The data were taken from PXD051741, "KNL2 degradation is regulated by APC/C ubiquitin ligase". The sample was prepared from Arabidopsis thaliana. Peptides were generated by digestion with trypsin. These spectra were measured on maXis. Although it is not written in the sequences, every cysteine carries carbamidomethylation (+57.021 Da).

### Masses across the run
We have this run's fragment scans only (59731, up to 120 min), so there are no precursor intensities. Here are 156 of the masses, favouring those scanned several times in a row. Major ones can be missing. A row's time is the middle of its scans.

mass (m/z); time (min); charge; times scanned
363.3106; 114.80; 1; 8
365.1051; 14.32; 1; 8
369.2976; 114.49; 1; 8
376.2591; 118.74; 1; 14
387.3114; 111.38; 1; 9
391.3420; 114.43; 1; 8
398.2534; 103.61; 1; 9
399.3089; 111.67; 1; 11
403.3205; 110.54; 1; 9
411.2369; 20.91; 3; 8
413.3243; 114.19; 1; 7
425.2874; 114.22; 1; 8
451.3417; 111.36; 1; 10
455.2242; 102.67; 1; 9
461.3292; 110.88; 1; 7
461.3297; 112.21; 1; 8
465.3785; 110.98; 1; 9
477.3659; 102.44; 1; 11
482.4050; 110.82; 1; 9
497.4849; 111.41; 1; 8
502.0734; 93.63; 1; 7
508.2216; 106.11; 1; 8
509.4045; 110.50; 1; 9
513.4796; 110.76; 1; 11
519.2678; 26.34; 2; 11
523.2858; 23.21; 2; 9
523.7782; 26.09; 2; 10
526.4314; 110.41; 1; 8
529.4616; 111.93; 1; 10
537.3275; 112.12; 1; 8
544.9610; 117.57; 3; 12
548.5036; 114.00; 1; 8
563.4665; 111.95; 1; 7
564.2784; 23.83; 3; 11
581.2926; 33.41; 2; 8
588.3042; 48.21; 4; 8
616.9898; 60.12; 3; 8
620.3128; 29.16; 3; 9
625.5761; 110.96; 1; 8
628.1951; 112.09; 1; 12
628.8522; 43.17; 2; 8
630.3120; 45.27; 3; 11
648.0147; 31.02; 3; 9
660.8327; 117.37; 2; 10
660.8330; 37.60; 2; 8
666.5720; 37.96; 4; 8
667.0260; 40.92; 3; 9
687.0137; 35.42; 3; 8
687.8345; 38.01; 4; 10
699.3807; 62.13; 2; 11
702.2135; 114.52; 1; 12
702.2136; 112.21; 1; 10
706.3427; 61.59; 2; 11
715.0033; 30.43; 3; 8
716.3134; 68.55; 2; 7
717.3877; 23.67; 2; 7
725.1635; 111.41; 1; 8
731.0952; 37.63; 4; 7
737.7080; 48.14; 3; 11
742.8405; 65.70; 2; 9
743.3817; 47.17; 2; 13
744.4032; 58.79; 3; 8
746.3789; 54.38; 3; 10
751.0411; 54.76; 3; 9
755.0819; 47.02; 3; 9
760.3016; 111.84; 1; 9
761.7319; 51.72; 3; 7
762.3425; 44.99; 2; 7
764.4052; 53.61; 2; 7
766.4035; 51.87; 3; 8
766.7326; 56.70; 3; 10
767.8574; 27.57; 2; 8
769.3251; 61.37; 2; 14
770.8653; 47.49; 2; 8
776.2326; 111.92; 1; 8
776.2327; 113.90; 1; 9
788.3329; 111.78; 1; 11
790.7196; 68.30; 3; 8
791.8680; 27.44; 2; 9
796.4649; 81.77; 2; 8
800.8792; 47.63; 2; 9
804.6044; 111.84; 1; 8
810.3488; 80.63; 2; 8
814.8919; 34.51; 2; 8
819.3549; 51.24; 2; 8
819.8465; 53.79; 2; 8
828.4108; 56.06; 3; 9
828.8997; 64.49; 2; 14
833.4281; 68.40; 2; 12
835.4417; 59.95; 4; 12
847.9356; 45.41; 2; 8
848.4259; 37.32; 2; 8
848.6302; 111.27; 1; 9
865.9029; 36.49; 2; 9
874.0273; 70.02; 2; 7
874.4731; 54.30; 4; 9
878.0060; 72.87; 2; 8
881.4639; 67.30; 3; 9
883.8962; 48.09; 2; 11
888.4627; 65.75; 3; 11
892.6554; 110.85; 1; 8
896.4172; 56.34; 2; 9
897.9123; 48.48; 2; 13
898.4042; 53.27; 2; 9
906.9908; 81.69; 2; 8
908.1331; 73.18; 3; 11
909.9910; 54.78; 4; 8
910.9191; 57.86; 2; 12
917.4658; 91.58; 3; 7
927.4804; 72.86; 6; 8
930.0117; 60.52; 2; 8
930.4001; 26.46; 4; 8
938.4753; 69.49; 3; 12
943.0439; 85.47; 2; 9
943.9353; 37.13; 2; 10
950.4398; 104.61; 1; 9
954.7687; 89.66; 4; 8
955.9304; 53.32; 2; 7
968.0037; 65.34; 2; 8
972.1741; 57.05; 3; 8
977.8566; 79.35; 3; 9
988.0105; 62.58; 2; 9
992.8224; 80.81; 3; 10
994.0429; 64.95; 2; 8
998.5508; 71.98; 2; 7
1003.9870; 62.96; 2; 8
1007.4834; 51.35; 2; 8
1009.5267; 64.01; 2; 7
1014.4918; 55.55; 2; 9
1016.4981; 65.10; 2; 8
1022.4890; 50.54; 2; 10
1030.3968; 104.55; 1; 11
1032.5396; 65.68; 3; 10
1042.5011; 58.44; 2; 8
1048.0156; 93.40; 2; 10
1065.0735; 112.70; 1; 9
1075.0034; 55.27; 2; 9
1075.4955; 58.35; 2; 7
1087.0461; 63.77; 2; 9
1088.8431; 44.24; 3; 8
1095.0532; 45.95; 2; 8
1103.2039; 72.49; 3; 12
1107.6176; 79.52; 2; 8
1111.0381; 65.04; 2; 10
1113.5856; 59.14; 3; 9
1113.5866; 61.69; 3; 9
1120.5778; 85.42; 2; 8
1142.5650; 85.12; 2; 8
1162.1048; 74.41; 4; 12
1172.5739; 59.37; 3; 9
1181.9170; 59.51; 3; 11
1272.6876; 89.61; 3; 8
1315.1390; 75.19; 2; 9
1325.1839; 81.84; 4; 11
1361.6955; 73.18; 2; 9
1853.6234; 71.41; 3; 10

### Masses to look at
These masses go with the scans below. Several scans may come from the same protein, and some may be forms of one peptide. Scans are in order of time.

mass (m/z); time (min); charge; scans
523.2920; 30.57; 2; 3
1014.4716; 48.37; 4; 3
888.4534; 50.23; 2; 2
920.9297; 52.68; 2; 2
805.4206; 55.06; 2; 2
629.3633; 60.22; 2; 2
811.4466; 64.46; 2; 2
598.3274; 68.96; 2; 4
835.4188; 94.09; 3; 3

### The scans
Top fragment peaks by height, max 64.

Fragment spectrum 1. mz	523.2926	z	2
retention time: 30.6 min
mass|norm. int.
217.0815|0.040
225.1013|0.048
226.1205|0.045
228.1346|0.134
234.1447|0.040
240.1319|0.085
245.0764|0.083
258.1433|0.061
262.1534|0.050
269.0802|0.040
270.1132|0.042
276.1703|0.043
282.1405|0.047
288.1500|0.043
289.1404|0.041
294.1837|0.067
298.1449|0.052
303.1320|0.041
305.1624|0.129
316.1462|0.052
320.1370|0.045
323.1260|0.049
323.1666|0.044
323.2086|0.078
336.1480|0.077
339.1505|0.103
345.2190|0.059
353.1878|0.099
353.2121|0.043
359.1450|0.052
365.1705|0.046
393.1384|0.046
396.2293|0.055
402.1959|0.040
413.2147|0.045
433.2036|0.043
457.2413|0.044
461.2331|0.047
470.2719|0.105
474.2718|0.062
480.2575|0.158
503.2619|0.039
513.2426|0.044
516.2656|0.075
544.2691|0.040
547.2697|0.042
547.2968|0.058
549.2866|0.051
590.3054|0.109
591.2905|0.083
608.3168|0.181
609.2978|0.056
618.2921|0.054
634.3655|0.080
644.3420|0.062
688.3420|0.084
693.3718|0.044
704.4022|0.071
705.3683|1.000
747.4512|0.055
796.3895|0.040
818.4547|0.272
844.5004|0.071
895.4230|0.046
Peptide matches:
- QVLPQGTFR, very strong
Assigned peaks: int(PQ) 226.1205; b2 228.1346; y2-NH3 305.1624; b3-H2O 323.2086; y6++ 353.1878; y4 480.2575; y5-H2O 590.3054; y5-NH3 591.2905; y5 608.3168; y6-NH3 688.3420; y6 705.3683; y7 818.4547

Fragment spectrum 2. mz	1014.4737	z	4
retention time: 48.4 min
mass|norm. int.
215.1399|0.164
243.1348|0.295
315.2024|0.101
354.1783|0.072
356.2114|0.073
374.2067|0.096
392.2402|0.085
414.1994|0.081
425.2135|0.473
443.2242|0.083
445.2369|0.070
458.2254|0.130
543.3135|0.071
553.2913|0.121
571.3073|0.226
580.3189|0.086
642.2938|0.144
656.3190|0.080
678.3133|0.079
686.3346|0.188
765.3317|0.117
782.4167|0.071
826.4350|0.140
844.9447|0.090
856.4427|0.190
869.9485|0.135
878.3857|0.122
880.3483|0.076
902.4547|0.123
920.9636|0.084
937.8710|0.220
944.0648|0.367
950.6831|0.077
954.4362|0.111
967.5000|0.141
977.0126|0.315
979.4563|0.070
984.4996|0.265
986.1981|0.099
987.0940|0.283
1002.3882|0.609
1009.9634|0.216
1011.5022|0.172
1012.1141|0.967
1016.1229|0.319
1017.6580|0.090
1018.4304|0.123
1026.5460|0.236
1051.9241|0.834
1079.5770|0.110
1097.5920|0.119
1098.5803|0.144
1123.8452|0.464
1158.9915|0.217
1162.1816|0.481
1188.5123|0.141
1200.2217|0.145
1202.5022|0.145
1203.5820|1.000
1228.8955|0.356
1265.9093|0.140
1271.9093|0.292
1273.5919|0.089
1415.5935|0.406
Peptide matches:
- LEQSLDGLQIKPEEASTLVEDDDSSNDTESNDQHPAK, strong
Assigned peaks: a2 215.1399; b2 243.1348; y3 315.2024; int(DGLQ) 414.1994; b4 458.2254; a5 543.3135; b5 571.3073; y5 580.3189; b6 686.3346; y14++ 765.3317; b15++ 826.4350; b8 856.4427; b16++ 869.9485; y16++ 880.3483; y17++ 937.8710; y26+++ 944.0648; b18++ 977.0126; b9 984.4996; y36++++ 986.1981; y18++ 1002.3882; precursor-H2O++++ 1009.9634; b19++ 1026.5460; y19++ 1051.9241; b10-H2O 1079.5770; b10 1097.5920; y31+++ 1123.8452; y21++ 1158.9915; y32+++ 1162.1816; y22++ 1202.5022; y34+++ 1228.8955; y26++ 1415.5935

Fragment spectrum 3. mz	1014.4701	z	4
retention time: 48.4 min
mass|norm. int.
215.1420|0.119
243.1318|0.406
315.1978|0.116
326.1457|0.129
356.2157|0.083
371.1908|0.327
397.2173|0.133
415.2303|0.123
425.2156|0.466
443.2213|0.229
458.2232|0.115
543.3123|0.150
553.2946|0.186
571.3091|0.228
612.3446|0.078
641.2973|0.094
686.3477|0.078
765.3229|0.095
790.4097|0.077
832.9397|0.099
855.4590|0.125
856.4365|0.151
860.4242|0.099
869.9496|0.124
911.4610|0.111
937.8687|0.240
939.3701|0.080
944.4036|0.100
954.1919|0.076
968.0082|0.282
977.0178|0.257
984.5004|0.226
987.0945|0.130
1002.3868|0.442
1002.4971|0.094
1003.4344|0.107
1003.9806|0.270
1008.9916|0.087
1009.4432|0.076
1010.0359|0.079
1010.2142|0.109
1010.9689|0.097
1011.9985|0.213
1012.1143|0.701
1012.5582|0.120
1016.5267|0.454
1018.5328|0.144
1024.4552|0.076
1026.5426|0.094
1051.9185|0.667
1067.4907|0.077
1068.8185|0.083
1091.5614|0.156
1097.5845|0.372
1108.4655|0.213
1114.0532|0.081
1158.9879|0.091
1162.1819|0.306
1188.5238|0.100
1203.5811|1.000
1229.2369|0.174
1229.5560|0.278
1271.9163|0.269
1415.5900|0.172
Same precursor as scan 2 and at about the same time. The peaks in common include that scan's y3, y14++, y17++, y18++, y19++, y21++, y26++ and y32+++.
Peptide matches:
- LEQSLDGLQIKPEEASTLVEDDDSSNDTESNDQHPAK, strong
Assigned peaks: a2 215.1420; b2 243.1318; y3 315.1978; b3 371.1908; b4 458.2232; a5 543.3123; b5-H2O 553.2946; b5 571.3091; y14++ 765.3229; b8 856.4365; b16++ 869.9496; b17-H2O++ 911.4610; y17++ 937.8687; b18-H2O++ 968.0082; b18++ 977.0178; b9 984.5004; y18++ 1002.3868; precursor-NH3++++ 1010.2142; y28+++ 1024.4552; b19++ 1026.5426; y19++ 1051.9185; b10 1097.5845; y20++ 1108.4655; y21++ 1158.9879; y32+++ 1162.1819; y26++ 1415.5900

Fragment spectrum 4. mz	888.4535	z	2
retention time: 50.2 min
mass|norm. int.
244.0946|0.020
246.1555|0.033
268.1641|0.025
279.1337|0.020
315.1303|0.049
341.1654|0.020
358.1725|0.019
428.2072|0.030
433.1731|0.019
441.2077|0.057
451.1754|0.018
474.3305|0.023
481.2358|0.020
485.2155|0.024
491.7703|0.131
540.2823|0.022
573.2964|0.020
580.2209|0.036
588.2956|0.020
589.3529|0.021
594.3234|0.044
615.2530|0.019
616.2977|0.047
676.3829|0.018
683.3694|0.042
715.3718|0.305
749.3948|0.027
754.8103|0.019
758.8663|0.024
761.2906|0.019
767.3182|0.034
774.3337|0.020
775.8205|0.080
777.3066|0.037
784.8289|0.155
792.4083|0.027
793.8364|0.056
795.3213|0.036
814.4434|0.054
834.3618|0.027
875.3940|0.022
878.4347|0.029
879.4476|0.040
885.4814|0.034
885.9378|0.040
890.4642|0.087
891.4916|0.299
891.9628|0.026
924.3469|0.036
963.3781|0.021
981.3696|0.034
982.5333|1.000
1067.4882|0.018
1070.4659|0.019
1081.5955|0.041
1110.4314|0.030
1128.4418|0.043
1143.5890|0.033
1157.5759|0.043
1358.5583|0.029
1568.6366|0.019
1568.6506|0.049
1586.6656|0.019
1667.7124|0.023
Peptide matches:
- MFSHLQQDISDTLLK, strong
Assigned peaks: y4 474.3305; b8-H2O++ 485.2155; a5 588.2956; y5 589.3529; b5 616.2977; y6 676.3829; y13++ 749.3948; b13++ 758.8663; precursor-H2O++ 879.4476; y10-NH3 1143.5890

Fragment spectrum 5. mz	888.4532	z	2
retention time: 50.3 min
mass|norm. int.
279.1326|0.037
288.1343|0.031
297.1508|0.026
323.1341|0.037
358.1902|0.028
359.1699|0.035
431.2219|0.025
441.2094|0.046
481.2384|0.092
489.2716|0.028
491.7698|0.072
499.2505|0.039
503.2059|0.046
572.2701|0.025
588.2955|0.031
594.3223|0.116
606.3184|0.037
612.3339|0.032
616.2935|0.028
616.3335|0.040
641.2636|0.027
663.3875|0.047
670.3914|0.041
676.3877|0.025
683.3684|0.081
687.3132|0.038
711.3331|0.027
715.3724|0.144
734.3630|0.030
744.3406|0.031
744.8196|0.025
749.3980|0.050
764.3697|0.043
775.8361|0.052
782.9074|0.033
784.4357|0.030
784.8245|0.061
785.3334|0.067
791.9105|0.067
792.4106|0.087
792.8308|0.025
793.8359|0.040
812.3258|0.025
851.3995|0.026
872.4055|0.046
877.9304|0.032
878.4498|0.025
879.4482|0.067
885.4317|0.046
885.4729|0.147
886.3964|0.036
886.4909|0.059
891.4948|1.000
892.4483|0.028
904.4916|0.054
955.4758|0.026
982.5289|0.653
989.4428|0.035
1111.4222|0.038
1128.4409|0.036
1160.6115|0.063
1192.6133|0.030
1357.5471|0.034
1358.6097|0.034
Same precursor as scan 4 and at about the same time. Shared peaks include scan 4's b5, y6 and y13++.
Peptide matches:
- MFSHLQQDISDTLLK, strong
Assigned peaks: b4 503.2059; a5 588.2955; b5 616.2935; y6 676.3877; b6 744.3406; y13++ 749.3980; b7 872.4055; precursor-H2O++ 879.4482; y8-H2O 886.4909; y8 904.4916; y10 1160.6115

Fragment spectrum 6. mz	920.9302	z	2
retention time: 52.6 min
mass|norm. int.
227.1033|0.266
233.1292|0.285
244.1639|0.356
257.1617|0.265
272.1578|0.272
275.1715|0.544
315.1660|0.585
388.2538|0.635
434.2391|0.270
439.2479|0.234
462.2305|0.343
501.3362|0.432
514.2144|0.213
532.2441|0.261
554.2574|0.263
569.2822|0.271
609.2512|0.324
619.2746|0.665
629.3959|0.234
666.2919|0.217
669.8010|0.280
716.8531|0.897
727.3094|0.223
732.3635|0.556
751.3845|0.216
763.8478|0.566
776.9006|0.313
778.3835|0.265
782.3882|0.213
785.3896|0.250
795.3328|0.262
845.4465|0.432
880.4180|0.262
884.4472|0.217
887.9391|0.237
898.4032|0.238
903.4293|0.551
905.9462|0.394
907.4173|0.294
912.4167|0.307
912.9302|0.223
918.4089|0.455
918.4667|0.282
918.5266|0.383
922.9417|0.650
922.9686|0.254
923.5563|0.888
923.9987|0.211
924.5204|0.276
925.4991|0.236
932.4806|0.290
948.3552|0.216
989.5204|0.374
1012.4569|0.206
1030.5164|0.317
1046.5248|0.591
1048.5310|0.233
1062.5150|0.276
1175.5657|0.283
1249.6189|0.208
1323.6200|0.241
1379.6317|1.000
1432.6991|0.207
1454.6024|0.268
Peptide matches:
- SNIFGM(+15.99)EGNMDQLLQK, very strong
Assigned peaks: y2-H2O 257.1617; y2 275.1715; b3 315.1660; y3 388.2538; a4 434.2391; b4 462.2305; y4 501.3362; y5 629.3959; b6 666.2919; y13++ 763.8478; b7 795.3328; precursor-NH3++ 912.4167; y8 989.5204; y9 1046.5248; y10 1175.5657; y12 1379.6317

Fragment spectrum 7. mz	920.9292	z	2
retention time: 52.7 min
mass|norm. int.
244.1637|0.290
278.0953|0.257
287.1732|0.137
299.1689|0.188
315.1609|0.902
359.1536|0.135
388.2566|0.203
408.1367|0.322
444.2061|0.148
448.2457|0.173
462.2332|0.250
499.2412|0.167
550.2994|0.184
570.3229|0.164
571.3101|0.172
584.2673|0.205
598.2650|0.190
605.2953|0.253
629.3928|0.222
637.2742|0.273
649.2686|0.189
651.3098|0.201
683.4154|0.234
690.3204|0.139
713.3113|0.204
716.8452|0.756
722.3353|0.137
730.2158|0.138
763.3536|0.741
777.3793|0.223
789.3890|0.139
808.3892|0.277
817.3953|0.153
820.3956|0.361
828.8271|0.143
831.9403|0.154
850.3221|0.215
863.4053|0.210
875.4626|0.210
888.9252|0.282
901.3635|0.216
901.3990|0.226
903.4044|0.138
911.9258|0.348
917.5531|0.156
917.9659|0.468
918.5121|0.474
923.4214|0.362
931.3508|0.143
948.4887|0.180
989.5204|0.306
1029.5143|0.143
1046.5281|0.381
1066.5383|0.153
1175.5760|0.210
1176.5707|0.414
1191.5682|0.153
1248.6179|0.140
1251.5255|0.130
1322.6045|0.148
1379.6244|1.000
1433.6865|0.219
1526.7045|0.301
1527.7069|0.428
Same precursor as scan 6 and at about the same time. Recurring here: scan 6's b3, b4, y3, y5, y8, y9, y10 and y12.
Peptide matches:
- SNIFGM(+15.99)EGNMDQLLQK, very strong
Assigned peaks: a3 287.1732; b3 315.1609; y3 388.2566; b4 462.2332; y5 629.3928; b6-NH3 649.2686; y12++ 690.3204; y14++ 820.3956; y7 875.4626; precursor-CH4SO++ 888.9252; precursor-H2O++ 911.9258; y8 989.5204; y9-NH3 1029.5143; y9 1046.5281; y10 1175.5760; y11 1322.6045; y12 1379.6244; y13 1526.7045; y13 isotope 1527.7069

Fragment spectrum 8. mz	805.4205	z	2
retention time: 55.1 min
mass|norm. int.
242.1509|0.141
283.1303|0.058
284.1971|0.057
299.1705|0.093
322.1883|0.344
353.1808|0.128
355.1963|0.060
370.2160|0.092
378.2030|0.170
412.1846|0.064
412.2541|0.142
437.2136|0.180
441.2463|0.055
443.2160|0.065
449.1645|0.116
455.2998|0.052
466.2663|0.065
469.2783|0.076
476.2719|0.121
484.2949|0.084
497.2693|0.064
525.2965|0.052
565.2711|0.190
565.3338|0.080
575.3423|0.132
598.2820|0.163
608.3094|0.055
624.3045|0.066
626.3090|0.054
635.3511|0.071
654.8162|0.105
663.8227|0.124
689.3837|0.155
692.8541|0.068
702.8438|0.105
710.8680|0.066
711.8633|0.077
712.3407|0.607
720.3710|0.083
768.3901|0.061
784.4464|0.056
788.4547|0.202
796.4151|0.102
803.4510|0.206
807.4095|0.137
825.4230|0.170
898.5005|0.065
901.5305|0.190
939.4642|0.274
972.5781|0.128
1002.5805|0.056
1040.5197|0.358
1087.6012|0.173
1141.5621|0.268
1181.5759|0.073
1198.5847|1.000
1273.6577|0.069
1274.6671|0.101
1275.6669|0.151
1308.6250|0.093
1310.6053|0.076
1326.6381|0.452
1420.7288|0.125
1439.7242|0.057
Peptide matches:
- AVLQGTTNIFQDFR, very strong
Assigned peaks: int(LQ) 242.1509; b3 284.1971; int(LQG) 299.1705; y2 322.1883; b4 412.2541; y3 437.2136; b5 469.2783; y4 565.2711; y11-H2O++ 654.8162; y11++ 663.8227; y12-NH3++ 711.8633; y5 712.3407; y12++ 720.3710; b8-NH3 768.3901; precursor-H2O++ 796.4151; y6-H2O 807.4095; y6 825.4230; b9 898.5005; y7 939.4642; y8 1040.5197; y9 1141.5621; y10 1198.5847; y11-H2O 1308.6250; y11 1326.6381; y12 1439.7242
Apparently also in the isolation window: SVFGEDALVNVSIEK (2+), giving y4 476.2719; y5 575.3423; y6 689.3837; y7 788.4547; y8 901.5305; y10 1087.6012; y12 1273.6577; y13 1420.7288

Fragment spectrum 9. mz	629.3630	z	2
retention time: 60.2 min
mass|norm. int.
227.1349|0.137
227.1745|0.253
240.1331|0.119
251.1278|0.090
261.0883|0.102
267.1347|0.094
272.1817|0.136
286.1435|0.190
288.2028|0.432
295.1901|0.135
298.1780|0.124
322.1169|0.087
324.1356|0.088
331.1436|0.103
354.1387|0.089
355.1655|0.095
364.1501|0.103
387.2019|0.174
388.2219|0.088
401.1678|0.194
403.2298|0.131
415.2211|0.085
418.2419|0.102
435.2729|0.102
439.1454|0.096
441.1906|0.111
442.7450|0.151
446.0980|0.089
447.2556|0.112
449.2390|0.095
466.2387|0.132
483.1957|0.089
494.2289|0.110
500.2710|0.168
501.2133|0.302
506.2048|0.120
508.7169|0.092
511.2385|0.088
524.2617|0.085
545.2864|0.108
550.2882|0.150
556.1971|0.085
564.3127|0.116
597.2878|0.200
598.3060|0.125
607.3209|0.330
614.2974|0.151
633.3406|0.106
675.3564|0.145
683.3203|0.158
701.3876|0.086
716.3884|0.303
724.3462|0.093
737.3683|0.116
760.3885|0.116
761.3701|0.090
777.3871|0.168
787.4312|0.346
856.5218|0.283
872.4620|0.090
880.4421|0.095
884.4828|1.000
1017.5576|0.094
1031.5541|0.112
Peptide matches:
- LLFPAALEDIR, very strong
Assigned peaks: b2 227.1745; int(PAA) 240.1331; y2 288.2028; int(FPAA) 387.2019; y3 403.2298; y8++ 442.7450; y10-NH3++ 564.3127; int(PAALED) 597.2878; y6 716.3884; y7 787.4312; y8 884.4828; y9 1031.5541

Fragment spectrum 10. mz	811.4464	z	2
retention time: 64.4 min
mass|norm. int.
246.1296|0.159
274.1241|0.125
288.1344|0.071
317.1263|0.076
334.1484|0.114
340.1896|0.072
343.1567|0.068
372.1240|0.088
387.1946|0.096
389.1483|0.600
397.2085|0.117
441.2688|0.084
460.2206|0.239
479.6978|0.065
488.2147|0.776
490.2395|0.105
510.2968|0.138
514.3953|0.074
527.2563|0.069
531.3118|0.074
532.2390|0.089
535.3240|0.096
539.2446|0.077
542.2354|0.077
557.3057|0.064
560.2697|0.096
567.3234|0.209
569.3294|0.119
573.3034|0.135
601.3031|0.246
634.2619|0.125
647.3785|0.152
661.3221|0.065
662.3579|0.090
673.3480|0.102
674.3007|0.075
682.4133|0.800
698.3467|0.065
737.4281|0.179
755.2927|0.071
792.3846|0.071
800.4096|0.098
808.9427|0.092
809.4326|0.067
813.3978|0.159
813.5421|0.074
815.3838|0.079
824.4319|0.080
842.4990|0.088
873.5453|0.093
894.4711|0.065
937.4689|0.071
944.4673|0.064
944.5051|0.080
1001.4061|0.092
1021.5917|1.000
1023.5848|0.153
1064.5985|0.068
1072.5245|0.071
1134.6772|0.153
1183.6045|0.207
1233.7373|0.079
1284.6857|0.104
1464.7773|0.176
Peptide matches:
- CLDVIPLEPPILDK, strong
Assigned peaks: a2 246.1296; b2 274.1241; b3 389.1483; int(LDVI) 441.2688; a4 460.2206; b4 488.2147; a5 573.3034; b5 601.3031; int(PLEPPI) 647.3785; y6 682.4133; b6 698.3467; y9 1021.5917; y10 1134.6772; y11 1233.7373

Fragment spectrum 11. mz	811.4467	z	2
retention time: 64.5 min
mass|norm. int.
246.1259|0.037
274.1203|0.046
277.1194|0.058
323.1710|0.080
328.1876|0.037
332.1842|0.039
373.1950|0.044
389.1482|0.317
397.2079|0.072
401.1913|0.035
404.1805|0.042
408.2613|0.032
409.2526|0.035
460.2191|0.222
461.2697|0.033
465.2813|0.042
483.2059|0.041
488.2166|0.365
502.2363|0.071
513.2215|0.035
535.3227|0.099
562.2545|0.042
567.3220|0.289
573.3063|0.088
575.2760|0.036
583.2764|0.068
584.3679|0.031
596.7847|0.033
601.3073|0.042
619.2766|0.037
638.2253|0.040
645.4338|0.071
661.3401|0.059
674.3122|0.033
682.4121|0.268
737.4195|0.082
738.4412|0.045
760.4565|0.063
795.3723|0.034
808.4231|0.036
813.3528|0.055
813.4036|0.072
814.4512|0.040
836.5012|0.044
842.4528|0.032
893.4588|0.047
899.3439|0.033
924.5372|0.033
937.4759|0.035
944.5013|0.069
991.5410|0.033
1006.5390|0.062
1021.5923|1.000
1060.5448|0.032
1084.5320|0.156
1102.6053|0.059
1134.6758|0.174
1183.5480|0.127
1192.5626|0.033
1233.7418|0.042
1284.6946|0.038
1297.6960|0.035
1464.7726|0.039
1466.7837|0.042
Same precursor as scan 10 and at about the same time. Shared peaks include scan 10's b2, b3, b4, y6, y9, y10 and y11.
Peptide matches:
- CLDVIPLEPPILDK, strong
Assigned peaks: a2 246.1259; b2 274.1203; int(LDV) 328.1876; b3 389.1482; a4 460.2191; b4 488.2166; y6 682.4121; y8 924.5372; y9 1021.5923; y10 1134.6758; y11 1233.7418

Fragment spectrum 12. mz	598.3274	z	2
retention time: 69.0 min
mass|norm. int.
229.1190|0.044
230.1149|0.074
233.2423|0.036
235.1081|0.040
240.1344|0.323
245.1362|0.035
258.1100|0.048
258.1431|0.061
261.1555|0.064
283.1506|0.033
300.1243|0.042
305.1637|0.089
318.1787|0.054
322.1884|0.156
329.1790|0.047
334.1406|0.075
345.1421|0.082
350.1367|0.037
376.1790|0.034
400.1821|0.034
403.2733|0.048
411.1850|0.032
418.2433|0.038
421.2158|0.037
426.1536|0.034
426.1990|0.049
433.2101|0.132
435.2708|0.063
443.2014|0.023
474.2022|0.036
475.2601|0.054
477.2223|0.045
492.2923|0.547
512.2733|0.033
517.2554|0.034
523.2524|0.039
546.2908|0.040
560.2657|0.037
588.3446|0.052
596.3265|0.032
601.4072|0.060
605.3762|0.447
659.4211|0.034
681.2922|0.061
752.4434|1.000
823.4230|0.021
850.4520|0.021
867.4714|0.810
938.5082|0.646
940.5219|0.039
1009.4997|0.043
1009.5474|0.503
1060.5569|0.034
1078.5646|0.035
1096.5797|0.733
Peptide matches:
- VSAADFLGIFR, very strong
Assigned peaks: int(SAA) 230.1149; b3-H2O 240.1344; int(AAD) 258.1100; b3 258.1431; y2-NH3 305.1637; int(FLG) 318.1787; y2 322.1884; b4 329.1790; int(ADF) 334.1406; int(SAAD) 345.1421; y3-NH3 418.2433; b5-H2O 426.1990; int(DFLG) 433.2101; y3 435.2708; y4 492.2923; y5-NH3 588.3446; y5 605.3762; y6 752.4434; y7-NH3 850.4520; y7 867.4714; y8 938.5082; y9 1009.5474; y10-H2O 1078.5646; y10 1096.5797

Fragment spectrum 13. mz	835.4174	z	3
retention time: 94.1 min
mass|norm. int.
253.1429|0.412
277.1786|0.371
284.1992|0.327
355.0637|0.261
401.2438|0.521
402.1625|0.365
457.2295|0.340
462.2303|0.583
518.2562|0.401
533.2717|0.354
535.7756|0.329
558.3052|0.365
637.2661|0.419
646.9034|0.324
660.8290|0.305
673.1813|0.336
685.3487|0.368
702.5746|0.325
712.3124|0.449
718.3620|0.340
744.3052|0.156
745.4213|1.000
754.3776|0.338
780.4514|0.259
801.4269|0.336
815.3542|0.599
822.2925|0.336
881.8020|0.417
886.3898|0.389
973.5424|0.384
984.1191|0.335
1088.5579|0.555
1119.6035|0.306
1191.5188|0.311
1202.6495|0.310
Peptide matches:
- EAVEDEAAIDFLLDEVIVAASER, strong
Assigned peaks: int(IVA) 284.1992; int(LDEV) 457.2295; y4 462.2303; y5 533.2717; y10-H2O++ 535.7756; b7 744.3052; y7 745.4213; b8 815.3542; y9 973.5424; y10 1088.5579

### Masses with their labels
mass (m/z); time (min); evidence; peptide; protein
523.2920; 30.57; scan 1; QVLPQGTFR; VPS51
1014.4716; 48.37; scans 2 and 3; LEQSLDGLQIKPEEASTLVEDDDSSNDTESNDQHPAK; VPS51
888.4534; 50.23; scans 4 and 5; MFSHLQQDISDTLLK; VPS51
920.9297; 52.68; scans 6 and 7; SNIFGM(+15.99)EGNMDQLLQK; VPS51
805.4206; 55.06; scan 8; AVLQGTTNIFQDFR; VPS51
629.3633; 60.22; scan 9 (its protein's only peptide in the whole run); LLFPAALEDIR; At1g75140 (rests on one peptide)
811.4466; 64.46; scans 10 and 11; CLDVIPLEPPILDK; VPS51
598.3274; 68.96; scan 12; VSAADFLGIFR; VPS51
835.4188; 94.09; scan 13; EAVEDEAAIDFLLDEVIVAASER; VPS51

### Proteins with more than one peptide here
- Scans 1, 2, 3, 4, 5, 6, 7, 8, 10, 11, 12 and 13: 8 peptides of Vacuolar protein sorting-associated protein 51 homolog (VPS51, Q0WQ75). These scans cover residues 107-122, 255-291, 341-351, 388-402, 426-439, 611-619 and 725-761 of its 780 residues.